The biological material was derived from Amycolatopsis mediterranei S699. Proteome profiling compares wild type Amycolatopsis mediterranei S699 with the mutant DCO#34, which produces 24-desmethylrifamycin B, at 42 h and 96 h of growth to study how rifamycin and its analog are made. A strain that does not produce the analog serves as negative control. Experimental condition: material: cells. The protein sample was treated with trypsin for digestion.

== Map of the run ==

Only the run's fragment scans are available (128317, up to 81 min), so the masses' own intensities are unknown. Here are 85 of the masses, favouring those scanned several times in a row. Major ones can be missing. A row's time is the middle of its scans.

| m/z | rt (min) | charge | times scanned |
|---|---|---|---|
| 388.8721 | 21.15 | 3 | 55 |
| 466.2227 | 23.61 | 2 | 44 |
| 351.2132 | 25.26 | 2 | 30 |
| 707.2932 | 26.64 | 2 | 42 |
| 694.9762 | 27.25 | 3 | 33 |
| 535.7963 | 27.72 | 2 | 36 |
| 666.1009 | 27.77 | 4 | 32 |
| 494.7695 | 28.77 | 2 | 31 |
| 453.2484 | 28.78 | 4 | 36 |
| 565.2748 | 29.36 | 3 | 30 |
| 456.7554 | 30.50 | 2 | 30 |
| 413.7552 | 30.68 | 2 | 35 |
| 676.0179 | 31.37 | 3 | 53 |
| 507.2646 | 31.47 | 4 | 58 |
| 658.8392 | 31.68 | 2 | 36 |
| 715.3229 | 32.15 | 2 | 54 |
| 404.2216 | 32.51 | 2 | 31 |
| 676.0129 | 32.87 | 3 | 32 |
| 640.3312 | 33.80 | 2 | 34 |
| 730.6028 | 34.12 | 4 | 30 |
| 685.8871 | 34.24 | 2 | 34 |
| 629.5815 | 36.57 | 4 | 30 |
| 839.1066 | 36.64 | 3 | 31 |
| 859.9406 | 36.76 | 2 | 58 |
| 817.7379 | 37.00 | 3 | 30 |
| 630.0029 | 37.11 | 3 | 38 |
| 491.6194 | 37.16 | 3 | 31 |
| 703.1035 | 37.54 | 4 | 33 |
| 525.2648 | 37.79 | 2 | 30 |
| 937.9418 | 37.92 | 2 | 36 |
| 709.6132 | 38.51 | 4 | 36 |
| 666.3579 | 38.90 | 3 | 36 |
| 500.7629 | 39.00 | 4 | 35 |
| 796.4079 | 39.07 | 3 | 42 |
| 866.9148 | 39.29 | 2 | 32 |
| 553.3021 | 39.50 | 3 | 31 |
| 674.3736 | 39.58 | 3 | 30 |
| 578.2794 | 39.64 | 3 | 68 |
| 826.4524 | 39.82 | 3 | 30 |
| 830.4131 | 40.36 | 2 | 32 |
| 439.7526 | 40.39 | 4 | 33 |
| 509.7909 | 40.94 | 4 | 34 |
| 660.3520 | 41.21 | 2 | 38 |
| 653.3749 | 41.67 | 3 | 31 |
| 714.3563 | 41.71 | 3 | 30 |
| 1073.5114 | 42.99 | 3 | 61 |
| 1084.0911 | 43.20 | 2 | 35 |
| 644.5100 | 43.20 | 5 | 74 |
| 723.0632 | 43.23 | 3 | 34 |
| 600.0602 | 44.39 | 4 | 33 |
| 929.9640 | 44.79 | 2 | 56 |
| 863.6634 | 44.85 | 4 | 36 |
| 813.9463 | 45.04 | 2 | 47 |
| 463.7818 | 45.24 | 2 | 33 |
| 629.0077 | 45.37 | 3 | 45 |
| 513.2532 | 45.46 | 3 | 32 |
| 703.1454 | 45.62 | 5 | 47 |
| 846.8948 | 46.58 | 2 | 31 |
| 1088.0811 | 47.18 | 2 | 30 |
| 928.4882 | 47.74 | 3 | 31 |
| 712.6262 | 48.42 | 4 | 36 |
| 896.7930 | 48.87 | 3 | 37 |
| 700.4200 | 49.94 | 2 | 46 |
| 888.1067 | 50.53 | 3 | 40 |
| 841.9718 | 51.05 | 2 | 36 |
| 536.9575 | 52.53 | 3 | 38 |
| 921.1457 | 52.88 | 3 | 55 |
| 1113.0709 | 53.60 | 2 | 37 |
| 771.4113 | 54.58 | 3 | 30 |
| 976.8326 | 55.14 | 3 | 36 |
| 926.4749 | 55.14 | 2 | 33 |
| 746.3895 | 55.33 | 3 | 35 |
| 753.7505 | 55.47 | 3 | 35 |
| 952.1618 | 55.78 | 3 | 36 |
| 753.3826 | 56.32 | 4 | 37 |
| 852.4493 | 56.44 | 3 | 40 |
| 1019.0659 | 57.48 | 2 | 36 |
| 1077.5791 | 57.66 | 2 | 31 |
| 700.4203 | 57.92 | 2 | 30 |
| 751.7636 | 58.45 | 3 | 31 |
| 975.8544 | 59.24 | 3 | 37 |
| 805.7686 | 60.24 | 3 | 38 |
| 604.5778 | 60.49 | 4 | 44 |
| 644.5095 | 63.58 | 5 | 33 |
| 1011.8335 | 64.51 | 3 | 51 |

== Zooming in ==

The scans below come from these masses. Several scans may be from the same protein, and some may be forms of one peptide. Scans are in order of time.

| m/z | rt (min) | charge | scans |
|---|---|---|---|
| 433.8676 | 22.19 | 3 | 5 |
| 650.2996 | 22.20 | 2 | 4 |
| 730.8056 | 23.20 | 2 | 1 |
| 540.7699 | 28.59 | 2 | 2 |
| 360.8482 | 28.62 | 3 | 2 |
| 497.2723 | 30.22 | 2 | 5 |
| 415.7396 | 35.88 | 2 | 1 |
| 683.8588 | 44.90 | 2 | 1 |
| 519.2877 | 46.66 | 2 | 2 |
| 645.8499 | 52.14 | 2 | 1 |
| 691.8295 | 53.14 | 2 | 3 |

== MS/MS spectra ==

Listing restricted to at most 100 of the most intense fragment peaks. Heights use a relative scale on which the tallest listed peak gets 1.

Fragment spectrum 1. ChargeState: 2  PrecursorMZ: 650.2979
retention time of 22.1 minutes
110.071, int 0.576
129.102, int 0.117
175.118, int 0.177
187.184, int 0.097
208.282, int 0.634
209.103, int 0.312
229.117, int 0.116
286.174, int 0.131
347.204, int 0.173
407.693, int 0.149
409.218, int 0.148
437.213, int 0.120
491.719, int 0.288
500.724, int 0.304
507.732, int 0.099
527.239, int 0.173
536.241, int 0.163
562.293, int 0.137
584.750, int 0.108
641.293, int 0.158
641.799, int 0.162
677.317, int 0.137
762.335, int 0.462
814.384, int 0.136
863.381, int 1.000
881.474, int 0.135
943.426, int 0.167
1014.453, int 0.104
Match: IDAHTNADDATR
How sure: almost certain, 99%
Explained peaks: imm(H) at 110.071 | y1 at 175.118 | internal AH at 209.103 | b2 at 229.117 | y3 at 347.204 | a4 at 409.218 | b4 at 437.213 | y9-18^2 at 491.719 | y9^2 at 500.724 | y10-18^2 at 527.239 | y10^2 at 536.241 | y11-18^2 at 584.750 | precursor-18^2 at 641.293 | precursor-18^2+i at 641.799 | y7 at 762.335 | y8 at 863.381

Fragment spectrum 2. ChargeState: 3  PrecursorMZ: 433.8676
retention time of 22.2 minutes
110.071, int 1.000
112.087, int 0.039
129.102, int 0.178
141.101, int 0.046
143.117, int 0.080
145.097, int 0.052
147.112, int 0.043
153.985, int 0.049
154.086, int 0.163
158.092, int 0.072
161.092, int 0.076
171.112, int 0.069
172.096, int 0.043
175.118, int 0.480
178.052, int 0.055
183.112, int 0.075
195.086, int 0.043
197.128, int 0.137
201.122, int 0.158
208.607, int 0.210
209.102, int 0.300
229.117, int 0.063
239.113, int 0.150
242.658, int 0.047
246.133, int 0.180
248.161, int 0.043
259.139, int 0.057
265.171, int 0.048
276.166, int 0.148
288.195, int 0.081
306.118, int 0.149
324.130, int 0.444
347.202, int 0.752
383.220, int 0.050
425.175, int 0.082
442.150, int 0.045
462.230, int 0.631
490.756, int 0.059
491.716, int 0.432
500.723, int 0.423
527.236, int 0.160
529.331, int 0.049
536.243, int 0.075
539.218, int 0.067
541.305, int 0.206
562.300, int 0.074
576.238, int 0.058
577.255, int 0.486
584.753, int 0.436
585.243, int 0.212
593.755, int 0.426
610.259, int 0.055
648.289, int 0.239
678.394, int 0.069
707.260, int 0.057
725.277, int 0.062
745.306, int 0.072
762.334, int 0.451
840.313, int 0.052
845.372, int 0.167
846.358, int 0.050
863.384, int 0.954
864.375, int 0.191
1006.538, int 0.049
Same neutral mass as scan 1, at another charge and at about the same time. Recurring here: that scan's b2, y1, y3, y7, y8, y9^2 and y10^2.
Match: IDAHTNADDATR
How sure: almost certain, 99%
Explained peaks: imm(H) at 110.071 | imm(R-17) at 112.087 | y1-17 at 158.092 | y1 at 175.118 | a2 at 201.122 | internal AH at 209.102 | b2 at 229.117 | internal HT at 239.113 | y2-17 at 259.139 | y2 at 276.166 | internal DAH at 324.130 | y3 at 347.202 | internal DAHT at 425.175 | y4 at 462.230 | y9-18^2 at 491.716 | y9^2 at 500.723 | y10-18^2 at 527.236 | y10^2 at 536.243 | y5 at 577.255 | y11-18^2 at 584.753 | y11-17^2 at 585.243 | y11^2 at 593.755 | y6 at 648.289 | y7-17 at 745.306 | y7 at 762.334 | y8-18 at 845.372 | y8-17 at 846.358 | y8 at 863.384

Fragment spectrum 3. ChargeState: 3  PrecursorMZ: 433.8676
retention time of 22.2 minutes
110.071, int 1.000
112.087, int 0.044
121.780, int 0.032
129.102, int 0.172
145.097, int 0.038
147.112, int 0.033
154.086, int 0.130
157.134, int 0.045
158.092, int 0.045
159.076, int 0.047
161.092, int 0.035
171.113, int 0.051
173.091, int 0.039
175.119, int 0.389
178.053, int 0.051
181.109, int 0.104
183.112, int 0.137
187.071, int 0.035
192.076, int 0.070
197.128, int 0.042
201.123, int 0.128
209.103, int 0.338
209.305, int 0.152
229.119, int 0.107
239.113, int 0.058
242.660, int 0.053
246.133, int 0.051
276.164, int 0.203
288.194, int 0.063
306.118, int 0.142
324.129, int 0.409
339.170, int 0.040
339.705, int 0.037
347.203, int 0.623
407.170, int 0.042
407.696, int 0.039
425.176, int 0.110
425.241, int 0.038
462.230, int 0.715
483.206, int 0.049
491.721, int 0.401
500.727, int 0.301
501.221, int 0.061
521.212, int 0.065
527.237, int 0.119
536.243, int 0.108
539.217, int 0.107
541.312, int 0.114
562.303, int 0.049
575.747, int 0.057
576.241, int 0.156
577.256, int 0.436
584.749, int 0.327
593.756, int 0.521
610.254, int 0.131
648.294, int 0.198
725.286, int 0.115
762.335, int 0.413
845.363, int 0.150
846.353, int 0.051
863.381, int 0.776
The same precursor as scan 2 and at about the same time. The peaks in common include scan 2's y4, y5, y6, y7, y8, y9^2, y10^2 and y11^2.
Match: IDAHTNADDATR
How sure: almost certain, 99%
Explained peaks: imm(H) at 110.071 | imm(R-17) at 112.087 | internal AT-28 at 145.097 | y1-17 at 158.092 | internal DA-28 at 159.076 | internal AT at 173.091 | y1 at 175.119 | internal AH-28 at 181.109 | internal DA at 187.071 | a2 at 201.123 | internal AH at 209.103 | b2 at 229.119 | internal HT at 239.113 | y2 at 276.164 | internal DAH at 324.129 | y3 at 347.203 | internal DAHT at 425.176 | y4 at 462.230 | y9-18^2 at 491.721 | y9^2 at 500.727 | y10-18^2 at 527.237 | y10^2 at 536.243 | y5 at 577.256 | y11-18^2 at 584.749 | y11^2 at 593.756 | y6 at 648.294 | y7 at 762.335 | y8-17 at 846.353 | y8 at 863.381

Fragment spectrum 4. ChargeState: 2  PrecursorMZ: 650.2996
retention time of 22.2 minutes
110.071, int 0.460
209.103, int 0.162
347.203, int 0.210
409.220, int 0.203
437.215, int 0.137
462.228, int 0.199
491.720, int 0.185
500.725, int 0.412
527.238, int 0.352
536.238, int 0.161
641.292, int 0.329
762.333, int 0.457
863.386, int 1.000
The same precursor as scan 1 and at about the same time. Recurring here: scan 1's b4, y3, y7, y8, y9^2 and y10^2.
Match: IDAHTNADDATR
How sure: almost certain, 99%
Explained peaks: imm(H) at 110.071 | internal AH at 209.103 | y3 at 347.203 | a4 at 409.220 | b4 at 437.215 | y4 at 462.228 | y9-18^2 at 491.720 | y9^2 at 500.725 | y10-18^2 at 527.238 | y10^2 at 536.238 | precursor-18^2 at 641.292 | y7 at 762.333 | y8 at 863.386

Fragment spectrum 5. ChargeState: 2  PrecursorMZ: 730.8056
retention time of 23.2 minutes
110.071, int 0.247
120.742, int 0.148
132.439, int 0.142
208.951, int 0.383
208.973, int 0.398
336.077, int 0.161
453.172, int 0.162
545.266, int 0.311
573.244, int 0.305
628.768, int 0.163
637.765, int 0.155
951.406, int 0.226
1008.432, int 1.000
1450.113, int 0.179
Match: ADEHGGYGEPTGDR
How sure: highly likely, 90%
Explained peaks: imm(H) at 110.071 | b4 at 453.172 | y5 at 545.266 | y11^2 at 573.244 | y12-18^2 at 628.768 | y12^2 at 637.765 | y9 at 951.406 | y10 at 1008.432

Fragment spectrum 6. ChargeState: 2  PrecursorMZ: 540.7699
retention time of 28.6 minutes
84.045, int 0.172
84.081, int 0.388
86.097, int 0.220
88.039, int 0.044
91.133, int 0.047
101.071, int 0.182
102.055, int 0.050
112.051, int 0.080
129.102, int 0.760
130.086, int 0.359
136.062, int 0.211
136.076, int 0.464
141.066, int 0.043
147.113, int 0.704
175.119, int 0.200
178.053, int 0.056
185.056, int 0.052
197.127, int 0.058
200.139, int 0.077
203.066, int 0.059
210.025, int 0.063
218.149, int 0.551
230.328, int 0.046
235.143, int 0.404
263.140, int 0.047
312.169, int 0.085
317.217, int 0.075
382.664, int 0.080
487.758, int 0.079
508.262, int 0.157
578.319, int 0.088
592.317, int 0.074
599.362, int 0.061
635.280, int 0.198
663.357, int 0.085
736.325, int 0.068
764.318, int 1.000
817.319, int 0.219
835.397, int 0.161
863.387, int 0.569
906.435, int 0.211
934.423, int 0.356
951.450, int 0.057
Match: YRDAEEVAK
How sure: almost certain, 98%
Explained peaks: imm(E-18) at 84.045 | imm(K-17) at 84.081 | imm(D) at 88.039 | imm(E) at 102.055 | y1-18 at 129.102 | y1-17 at 130.086 | imm(Y) at 136.076 | y1 at 147.113 | y2-18 at 200.139 | y2 at 218.149 | y3 at 317.217 | b6^2 at 382.664 | b5 at 635.280 | a6 at 736.325 | b6 at 764.318 | a7 at 835.397 | b7 at 863.387 | a8 at 906.435 | b8 at 934.423

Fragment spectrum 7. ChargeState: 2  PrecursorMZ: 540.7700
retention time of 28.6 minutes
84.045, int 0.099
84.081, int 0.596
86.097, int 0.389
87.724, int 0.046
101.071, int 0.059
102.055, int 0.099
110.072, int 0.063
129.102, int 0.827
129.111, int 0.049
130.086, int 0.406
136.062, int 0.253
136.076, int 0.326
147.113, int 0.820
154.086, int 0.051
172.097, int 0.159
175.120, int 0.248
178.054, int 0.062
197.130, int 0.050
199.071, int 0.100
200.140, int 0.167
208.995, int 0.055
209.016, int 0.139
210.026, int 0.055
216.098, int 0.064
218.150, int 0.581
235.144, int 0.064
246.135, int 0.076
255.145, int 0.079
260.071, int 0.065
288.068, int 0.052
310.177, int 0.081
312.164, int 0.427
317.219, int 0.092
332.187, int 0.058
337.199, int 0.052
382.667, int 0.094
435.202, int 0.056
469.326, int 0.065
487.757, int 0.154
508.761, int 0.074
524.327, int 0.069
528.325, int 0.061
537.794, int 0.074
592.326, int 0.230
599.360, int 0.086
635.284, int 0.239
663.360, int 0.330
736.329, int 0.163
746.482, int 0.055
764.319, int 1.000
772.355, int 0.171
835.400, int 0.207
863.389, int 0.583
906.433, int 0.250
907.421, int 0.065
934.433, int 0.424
Same precursor as scan 6 and at about the same time. Recurring here: scan 6's b5, b6, b6^2, b7, b8, y1, y2 and y3.
Match: YRDAEEVAK
How sure: almost certain, 99%
Explained peaks: imm(E-18) at 84.045 | imm(K-17) at 84.081 | imm(E) at 102.055 | y1-18 at 129.102 | y1-17 at 130.086 | imm(Y) at 136.076 | y1 at 147.113 | y2-18 at 200.140 | y2 at 218.150 | y3 at 317.219 | b6^2 at 382.667 | b3 at 435.202 | b5 at 635.284 | a6 at 736.329 | b6 at 764.319 | a7 at 835.400 | b7 at 863.389 | a8 at 906.433 | b8 at 934.433

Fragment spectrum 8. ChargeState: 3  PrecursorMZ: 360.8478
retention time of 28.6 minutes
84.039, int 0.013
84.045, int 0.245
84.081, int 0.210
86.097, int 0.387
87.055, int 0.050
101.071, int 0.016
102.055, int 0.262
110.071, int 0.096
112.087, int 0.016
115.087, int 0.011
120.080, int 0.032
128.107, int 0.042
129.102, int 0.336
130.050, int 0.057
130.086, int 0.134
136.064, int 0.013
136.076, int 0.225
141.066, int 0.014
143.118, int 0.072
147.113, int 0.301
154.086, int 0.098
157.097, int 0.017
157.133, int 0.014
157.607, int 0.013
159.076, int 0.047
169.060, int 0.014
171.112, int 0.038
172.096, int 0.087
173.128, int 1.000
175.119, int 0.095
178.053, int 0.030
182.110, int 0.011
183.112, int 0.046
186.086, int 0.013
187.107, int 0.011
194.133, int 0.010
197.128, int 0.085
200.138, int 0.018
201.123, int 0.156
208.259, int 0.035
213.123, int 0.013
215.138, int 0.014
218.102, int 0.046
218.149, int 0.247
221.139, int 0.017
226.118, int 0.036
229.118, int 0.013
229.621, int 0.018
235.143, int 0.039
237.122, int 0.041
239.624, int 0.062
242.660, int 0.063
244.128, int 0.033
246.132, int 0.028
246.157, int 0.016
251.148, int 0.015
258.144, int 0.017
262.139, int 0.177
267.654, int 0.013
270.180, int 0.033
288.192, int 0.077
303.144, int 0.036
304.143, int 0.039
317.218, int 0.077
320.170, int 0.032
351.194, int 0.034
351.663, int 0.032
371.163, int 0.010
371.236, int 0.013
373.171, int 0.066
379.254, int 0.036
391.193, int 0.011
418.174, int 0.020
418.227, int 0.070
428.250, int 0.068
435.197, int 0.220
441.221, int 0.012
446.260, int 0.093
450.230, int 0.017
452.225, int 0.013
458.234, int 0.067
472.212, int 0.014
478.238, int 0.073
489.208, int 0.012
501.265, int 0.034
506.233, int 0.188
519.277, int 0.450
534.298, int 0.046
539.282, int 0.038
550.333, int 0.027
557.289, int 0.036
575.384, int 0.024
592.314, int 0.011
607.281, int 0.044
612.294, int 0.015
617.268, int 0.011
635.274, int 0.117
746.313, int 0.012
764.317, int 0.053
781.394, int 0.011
Same neutral mass as scan 6, at another charge and at about the same time. Shared peaks include scan 6's b5, b6, y1, y2 and y3.
Match: YRDAEEVAK
How sure: almost certain, 99%
Explained peaks: imm(E-18) at 84.045 | imm(K-17) at 84.081 | imm(E) at 102.055 | imm(R-17) at 112.087 | y1-18 at 129.102 | y1-17 at 130.086 | imm(Y) at 136.076 | y1 at 147.113 | y2-18 at 200.138 | y2-17 at 201.123 | b3^2 at 218.102 | y2 at 218.149 | b2-17 at 303.144 | y3 at 317.218 | b2 at 320.170 | b3-17 at 418.174 | y4-18 at 428.250 | b3 at 435.197 | y4 at 446.260 | y8-18^2 at 450.230 | internal RDAE at 472.212 | a4 at 478.238 | b4-17 at 489.208 | b4 at 506.233 | y5-18 at 557.289 | a5 at 607.281 | b5-18 at 617.268 | b5 at 635.274 | b6-18 at 746.313 | b6 at 764.317

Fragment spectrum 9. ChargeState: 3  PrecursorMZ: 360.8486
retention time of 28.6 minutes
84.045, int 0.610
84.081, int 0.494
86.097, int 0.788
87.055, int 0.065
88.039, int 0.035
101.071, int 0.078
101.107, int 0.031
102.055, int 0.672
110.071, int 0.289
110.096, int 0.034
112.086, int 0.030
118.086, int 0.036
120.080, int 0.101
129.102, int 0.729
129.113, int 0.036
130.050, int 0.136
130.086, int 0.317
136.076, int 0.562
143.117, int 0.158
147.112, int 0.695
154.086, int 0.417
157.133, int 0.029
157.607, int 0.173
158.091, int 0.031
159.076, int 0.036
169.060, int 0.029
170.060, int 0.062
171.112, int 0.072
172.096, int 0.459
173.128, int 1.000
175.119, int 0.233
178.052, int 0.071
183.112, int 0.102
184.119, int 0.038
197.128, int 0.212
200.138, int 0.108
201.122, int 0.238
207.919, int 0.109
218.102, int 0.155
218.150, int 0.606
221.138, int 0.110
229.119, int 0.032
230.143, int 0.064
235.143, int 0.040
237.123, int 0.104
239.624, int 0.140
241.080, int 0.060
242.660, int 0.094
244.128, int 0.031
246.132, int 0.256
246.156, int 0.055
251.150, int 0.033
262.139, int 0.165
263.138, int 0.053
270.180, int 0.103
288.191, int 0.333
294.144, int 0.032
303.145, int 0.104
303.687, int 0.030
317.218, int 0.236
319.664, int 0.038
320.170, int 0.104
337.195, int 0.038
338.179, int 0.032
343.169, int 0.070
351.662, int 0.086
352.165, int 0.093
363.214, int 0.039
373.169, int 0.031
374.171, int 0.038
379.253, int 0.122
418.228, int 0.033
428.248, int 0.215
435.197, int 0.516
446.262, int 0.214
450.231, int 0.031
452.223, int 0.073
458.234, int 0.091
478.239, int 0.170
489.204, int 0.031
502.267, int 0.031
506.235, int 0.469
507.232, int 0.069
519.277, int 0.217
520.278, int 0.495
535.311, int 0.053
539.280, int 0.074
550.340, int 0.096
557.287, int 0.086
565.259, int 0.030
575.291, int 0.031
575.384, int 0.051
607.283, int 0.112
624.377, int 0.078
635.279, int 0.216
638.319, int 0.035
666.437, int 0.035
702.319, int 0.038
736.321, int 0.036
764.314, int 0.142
The same neutral mass as scan 6, at another charge and at about the same time. Recurring here: scan 6's b5, b6, y1, y2 and y3.
Match: YRDAEEVAK
How sure: almost certain, 99%
Explained peaks: imm(E-18) at 84.045 | imm(K-17) at 84.081 | imm(D) at 88.039 | imm(K) at 101.107 | imm(E) at 102.055 | imm(R-17) at 112.086 | y1-18 at 129.102 | imm(R) at 129.113 | y1-17 at 130.086 | imm(Y) at 136.076 | y1 at 147.112 | y2-18 at 200.138 | y2-17 at 201.122 | b3^2 at 218.102 | y2 at 218.150 | b2-17 at 303.145 | y3 at 317.218 | b2 at 320.170 | internal RDA at 343.169 | y4-18 at 428.248 | b3 at 435.197 | y4 at 446.262 | y8-18^2 at 450.231 | a4 at 478.239 | b4-17 at 489.204 | b4 at 506.235 | y5-18 at 557.287 | a5 at 607.283 | b5 at 635.279 | a6 at 736.321 | b6 at 764.314

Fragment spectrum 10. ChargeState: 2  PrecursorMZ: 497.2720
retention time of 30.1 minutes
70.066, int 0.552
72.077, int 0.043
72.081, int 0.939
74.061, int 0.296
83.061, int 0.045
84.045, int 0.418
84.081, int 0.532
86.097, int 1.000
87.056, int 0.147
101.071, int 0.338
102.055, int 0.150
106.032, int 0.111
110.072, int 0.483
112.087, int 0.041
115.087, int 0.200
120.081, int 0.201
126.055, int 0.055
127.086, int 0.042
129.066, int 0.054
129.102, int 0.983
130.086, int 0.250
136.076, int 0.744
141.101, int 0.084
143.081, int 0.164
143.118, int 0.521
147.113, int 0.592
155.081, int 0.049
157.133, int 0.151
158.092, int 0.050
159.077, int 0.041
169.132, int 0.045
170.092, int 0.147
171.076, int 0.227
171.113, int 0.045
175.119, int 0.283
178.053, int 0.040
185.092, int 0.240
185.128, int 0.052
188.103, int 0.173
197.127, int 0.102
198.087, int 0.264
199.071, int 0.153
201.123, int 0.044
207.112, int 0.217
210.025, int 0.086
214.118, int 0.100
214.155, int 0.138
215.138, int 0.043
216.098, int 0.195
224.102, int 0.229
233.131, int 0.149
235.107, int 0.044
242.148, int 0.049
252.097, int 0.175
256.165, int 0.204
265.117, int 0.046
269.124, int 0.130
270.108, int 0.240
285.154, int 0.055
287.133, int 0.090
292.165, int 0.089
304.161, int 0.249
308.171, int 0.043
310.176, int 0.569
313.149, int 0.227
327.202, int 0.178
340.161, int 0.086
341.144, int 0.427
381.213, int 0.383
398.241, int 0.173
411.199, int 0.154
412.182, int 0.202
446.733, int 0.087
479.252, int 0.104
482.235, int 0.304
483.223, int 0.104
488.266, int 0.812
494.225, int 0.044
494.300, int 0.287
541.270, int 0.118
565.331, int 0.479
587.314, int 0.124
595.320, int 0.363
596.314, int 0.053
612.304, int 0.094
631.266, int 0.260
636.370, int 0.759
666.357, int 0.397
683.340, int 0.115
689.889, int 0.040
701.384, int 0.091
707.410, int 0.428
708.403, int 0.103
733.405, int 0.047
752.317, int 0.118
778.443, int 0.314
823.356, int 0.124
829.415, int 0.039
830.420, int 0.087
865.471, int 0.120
Match: QSAAAALAYK
How sure: almost certain, 99%
Explained peaks: imm(Q-17) at 84.045 | imm(K-17) at 84.081 | imm(L/I) at 86.097 | a1 at 101.071 | internal AA-28 at 115.087 | y1-18 at 129.102 | y1-17 at 130.086 | imm(Y) at 136.076 | internal AA at 143.081 | y1 at 147.113 | internal AL-28 at 157.133 | internal SA at 159.077 | internal AL at 185.128 | a2 at 188.103 | b2-18 at 198.087 | b2-17 at 199.071 | internal AY-28 at 207.112 | internal AAA at 214.118 | b2 at 216.098 | internal AY at 235.107 | internal AAL at 256.165 | b3-18 at 269.124 | b3-17 at 270.108 | internal AAAA at 285.154 | b3 at 287.133 | y2-18 at 292.165 | y2 at 310.176 | internal AAAL at 327.202 | b4-18 at 340.161 | b4-17 at 341.144 | y3 at 381.213 | b5-18 at 411.199 | b5-17 at 412.182 | b6-18 at 482.235 | b6-17 at 483.223 | precursor-18^2 at 488.266 | y4 at 494.300 | y5 at 565.331 | b7-18 at 595.320 | y6 at 636.370 | b8-18 at 666.357 | y7 at 707.410 | y8 at 778.443 | b9-18 at 829.415 | y9 at 865.471

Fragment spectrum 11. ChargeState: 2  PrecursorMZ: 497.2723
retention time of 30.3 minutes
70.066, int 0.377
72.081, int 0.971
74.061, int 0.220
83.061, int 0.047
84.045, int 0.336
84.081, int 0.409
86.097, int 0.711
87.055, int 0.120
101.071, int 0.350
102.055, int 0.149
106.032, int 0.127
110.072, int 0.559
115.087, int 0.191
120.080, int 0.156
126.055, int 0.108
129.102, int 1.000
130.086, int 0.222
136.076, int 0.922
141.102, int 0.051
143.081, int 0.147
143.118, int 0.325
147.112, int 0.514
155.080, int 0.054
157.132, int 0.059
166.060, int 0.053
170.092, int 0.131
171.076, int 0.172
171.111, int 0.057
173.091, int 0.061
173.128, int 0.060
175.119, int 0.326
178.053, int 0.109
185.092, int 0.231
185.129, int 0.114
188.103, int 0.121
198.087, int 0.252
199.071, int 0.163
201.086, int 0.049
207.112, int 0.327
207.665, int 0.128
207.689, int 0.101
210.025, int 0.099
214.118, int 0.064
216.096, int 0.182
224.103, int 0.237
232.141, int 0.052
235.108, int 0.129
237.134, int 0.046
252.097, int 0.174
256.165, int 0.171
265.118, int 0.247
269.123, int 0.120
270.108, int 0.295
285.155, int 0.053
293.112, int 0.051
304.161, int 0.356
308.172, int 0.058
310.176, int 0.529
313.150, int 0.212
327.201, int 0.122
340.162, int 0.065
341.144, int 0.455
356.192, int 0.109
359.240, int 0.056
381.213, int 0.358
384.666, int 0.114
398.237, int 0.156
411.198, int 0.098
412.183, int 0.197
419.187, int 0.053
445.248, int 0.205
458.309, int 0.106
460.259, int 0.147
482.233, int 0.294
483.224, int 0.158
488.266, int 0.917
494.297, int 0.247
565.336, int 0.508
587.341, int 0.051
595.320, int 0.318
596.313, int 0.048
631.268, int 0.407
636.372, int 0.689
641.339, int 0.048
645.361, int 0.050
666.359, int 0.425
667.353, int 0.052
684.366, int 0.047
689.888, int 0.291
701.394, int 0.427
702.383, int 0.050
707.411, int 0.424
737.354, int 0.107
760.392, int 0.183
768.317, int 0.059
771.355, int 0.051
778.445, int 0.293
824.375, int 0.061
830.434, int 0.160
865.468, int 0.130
Same precursor as scan 10 and at about the same time. Shared peaks include that scan's y2, y3, y4, y5, y6, y7, y8 and y9.
Match: QSAAAALAYK
How sure: almost certain, 99%
Explained peaks: imm(Q-17) at 84.045 | imm(K-17) at 84.081 | imm(L/I) at 86.097 | a1 at 101.071 | internal AA-28 at 115.087 | y1-18 at 129.102 | y1-17 at 130.086 | imm(Y) at 136.076 | internal AA at 143.081 | y1 at 147.112 | internal AL-28 at 157.132 | internal AL at 185.129 | a2 at 188.103 | b2-18 at 198.087 | b2-17 at 199.071 | internal AY-28 at 207.112 | internal AAA at 214.118 | b2 at 216.096 | internal AY at 235.108 | internal AAL at 256.165 | b3-18 at 269.123 | b3-17 at 270.108 | internal AAAA at 285.155 | y2 at 310.176 | internal AAAL at 327.201 | b4-18 at 340.162 | b4-17 at 341.144 | y3 at 381.213 | b5-18 at 411.198 | b5-17 at 412.183 | b6-18 at 482.233 | b6-17 at 483.224 | precursor-18^2 at 488.266 | y4 at 494.297 | y5 at 565.336 | b7-18 at 595.320 | y6 at 636.372 | b8-18 at 666.359 | b8 at 684.366 | y7 at 707.411 | y8 at 778.445 | y9 at 865.468
Probable co-eluting peptide: YENEVALR, 2+, precursor 497.25. Ions: y1 at 175.119 | b2 at 293.112 | y3 at 359.240 | y4 at 458.309 | y6 at 701.394 | y7 at 830.434

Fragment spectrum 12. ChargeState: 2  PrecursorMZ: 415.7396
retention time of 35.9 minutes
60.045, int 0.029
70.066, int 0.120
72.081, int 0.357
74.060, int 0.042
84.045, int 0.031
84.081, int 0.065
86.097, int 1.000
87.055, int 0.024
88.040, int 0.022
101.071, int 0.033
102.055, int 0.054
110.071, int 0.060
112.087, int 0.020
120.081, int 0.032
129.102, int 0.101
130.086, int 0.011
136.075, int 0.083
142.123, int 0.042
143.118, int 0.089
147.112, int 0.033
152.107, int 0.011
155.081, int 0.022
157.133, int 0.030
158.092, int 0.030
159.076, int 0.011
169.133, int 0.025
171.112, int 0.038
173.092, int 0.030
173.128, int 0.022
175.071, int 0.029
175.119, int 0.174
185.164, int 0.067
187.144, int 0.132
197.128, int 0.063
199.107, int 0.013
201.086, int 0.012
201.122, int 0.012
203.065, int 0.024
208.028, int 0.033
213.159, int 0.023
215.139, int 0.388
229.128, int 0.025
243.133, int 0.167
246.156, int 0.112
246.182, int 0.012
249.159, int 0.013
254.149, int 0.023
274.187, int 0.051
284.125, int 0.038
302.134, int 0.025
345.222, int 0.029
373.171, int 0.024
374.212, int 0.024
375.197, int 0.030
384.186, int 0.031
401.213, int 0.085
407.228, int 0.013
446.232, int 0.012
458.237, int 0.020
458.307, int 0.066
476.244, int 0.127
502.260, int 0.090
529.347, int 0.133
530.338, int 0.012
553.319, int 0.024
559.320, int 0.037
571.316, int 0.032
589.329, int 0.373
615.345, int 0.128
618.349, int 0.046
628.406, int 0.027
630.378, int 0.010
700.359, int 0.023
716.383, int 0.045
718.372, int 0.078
Match: DSVALVAR
How sure: almost certain, 99%
Explained peaks: imm(S) at 60.045 | imm(V) at 72.081 | imm(L/I) at 86.097 | a1 at 88.040 | imm(R-17) at 112.087 | y1-17 at 158.092 | a2 at 175.071 | y1 at 175.119 | b2 at 203.065 | y2-17 at 229.128 | y2 at 246.156 | b3-18 at 284.125 | b3 at 302.134 | y3 at 345.222 | b4 at 373.171 | precursor-17^2 at 407.228 | y4 at 458.307 | y5 at 529.347 | y6 at 628.406
Probable co-eluting peptide: LELTEAR, 2+, precursor 416.23. Ions: b2 at 243.133 | y3 at 375.197 | y4 at 476.244 | y5 at 589.329 | y6 at 718.372

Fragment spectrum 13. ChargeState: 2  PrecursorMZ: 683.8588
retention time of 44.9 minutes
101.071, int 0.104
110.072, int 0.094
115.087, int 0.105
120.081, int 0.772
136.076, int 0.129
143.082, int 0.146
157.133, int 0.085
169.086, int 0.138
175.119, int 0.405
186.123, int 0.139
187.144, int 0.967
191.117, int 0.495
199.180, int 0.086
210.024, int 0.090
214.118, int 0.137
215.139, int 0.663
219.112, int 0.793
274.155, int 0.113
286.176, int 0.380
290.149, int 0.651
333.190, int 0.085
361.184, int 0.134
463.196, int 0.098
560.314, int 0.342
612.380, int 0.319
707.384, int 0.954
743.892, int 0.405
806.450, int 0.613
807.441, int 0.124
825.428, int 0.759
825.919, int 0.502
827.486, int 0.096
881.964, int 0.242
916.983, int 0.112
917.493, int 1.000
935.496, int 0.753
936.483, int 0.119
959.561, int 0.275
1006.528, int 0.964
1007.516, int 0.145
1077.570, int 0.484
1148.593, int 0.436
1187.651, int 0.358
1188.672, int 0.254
Match: FAAAAEVFAQSVR
How sure: almost certain, 99%
Explained peaks: imm(Q) at 101.071 | internal AA-28 at 115.087 | imm(F) at 120.081 | internal AA at 143.082 | y1 at 175.119 | a2 at 191.117 | internal AAA at 214.118 | b2 at 219.112 | b3 at 290.149 | a4 at 333.190 | b4 at 361.184 | y5 at 560.314 | y6 at 707.384 | y7 at 806.450 | y8-18 at 917.493 | y8 at 935.496 | y9 at 1006.528 | y10 at 1077.570 | y11 at 1148.593

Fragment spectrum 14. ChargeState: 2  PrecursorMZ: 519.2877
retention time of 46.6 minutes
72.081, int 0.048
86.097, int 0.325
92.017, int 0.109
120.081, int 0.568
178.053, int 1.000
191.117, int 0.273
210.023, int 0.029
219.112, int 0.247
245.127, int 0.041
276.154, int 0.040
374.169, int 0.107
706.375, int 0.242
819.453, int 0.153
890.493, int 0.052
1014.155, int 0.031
Match: FAISVPFEK
How sure: almost certain, 99%
Explained peaks: imm(V) at 72.081 | imm(L/I) at 86.097 | imm(F) at 120.081 | a2 at 191.117 | b2 at 219.112 | internal PF at 245.127 | y2 at 276.154 | internal PFE at 374.169 | y6 at 706.375 | y7 at 819.453 | y8 at 890.493

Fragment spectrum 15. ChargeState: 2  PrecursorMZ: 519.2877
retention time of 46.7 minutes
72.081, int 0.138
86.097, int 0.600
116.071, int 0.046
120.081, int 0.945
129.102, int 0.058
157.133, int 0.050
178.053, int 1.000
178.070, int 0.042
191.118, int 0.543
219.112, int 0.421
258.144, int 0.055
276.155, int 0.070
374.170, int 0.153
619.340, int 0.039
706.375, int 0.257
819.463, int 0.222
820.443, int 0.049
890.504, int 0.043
The same precursor as scan 14 and at about the same time. Shared peaks include scan 14's b2, y2, y6, y7 and y8.
Match: FAISVPFEK
How sure: almost certain, 99%
Explained peaks: imm(V) at 72.081 | imm(L/I) at 86.097 | imm(F) at 120.081 | y1-18 at 129.102 | a2 at 191.118 | b2 at 219.112 | y2-18 at 258.144 | y2 at 276.155 | internal PFE at 374.170 | y5 at 619.340 | y6 at 706.375 | y7 at 819.463 | y8 at 890.504

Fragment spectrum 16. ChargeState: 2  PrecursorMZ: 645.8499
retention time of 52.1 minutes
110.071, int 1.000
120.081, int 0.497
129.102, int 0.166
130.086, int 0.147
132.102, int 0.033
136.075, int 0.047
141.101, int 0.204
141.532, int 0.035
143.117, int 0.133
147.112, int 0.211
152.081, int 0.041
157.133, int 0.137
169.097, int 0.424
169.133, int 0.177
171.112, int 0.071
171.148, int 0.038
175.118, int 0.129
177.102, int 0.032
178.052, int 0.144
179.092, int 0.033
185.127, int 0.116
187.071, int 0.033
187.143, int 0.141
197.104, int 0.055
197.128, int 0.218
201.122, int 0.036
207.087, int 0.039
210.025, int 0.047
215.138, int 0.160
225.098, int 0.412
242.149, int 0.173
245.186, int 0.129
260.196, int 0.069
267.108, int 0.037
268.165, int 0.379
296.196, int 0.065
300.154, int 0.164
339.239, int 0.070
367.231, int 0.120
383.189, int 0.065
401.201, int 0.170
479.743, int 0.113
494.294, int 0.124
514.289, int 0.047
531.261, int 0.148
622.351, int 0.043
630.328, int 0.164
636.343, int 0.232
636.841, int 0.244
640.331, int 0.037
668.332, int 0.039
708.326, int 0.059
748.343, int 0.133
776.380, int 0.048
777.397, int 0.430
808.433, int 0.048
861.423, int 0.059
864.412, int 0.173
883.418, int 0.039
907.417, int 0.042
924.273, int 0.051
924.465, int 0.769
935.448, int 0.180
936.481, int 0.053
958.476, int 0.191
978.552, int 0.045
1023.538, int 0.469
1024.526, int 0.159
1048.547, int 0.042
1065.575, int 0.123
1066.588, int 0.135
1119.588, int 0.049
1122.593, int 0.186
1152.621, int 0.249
Match: APVVFFVQNNR
How sure: almost certain, 99%
Explained peaks: imm(F) at 120.081 | a2 at 141.101 | b2 at 169.097 | y1 at 175.118 | b3 at 268.165 | internal PVV at 296.196 | a4 at 339.239 | b4 at 367.231 | y4 at 531.261 | y5 at 630.328 | precursor-18^2 at 636.841 | y6 at 777.397 | y7 at 924.465 | y8 at 1023.538 | y9 at 1122.593

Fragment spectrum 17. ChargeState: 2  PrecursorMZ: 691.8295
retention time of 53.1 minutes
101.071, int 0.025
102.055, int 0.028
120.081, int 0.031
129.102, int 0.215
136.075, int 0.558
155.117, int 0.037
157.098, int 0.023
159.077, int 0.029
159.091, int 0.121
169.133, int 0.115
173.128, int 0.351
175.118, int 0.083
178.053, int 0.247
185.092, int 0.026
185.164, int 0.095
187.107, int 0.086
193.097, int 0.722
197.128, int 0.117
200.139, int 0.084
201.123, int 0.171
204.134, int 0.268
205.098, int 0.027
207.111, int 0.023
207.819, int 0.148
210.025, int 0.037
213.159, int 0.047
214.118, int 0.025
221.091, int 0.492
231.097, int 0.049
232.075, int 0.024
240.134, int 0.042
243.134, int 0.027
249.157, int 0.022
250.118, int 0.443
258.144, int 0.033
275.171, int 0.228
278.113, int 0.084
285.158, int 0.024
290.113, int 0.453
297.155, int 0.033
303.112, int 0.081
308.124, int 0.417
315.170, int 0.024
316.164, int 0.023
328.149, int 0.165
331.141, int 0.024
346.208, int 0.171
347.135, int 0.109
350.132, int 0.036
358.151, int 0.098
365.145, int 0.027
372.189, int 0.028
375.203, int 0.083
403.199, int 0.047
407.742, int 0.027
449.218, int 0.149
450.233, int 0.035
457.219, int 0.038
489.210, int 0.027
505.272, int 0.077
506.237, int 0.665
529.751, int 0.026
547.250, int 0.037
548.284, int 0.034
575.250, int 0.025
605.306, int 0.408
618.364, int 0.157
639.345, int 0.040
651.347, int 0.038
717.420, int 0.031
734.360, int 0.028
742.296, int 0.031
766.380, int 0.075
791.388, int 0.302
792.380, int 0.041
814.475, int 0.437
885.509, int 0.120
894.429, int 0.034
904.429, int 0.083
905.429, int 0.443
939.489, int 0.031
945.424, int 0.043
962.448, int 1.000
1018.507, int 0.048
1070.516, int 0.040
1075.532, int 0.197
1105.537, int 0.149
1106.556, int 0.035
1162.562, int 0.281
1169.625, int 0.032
Match: no peptide assigned

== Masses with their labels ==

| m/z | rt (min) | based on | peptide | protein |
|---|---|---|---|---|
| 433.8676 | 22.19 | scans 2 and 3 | IDAHTNADDATR | Pyruvate dehydrogenase E1 component subunit alpha (A0A9R0P4T5) |
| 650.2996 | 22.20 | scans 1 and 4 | IDAHTNADDATR | Pyruvate dehydrogenase E1 component subunit alpha (A0A9R0P4T5) |
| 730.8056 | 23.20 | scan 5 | ADEHGGYGEPTGDR | Pyruvate dehydrogenase E1 component subunit alpha (A0A9R0P4T5) |
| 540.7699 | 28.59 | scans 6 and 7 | YRDAEEVAK | Pyruvate dehydrogenase E1 component subunit alpha (A0A9R0P4T5) |
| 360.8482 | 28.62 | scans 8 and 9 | YRDAEEVAK | Pyruvate dehydrogenase E1 component subunit alpha (A0A9R0P4T5) |
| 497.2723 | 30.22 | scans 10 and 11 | QSAAAALAYK | Pyruvate dehydrogenase E1 component subunit alpha (A0A9R0P4T5) |
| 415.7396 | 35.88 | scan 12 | DSVALVAR | Pyruvate dehydrogenase E1 component subunit alpha (A0A9R0P4T5) |
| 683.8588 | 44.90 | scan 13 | FAAAAEVFAQSVR | Pyruvate dehydrogenase E1 component subunit alpha (A0A9R0P4T5) |
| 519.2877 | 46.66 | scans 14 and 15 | FAISVPFEK | Pyruvate dehydrogenase E1 component subunit alpha (A0A9R0P4T5) |
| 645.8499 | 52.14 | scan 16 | APVVFFVQNNR | Pyruvate dehydrogenase E1 component subunit alpha (A0A9R0P4T5) |
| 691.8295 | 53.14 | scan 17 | unassigned | - |

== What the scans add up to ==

- Scans 1, 2, 3, 4, 5, 6, 7, 8, 9, 10, 11, 12, 13, 14, 15 and 16: 8 peptides of Pyruvate dehydrogenase E1 component subunit alpha (RAM_38900, A0A9R0P4T5). These scans cover residues 23-36, 95-102, 184-213, 259-279 and 307-319 of its 358 residues.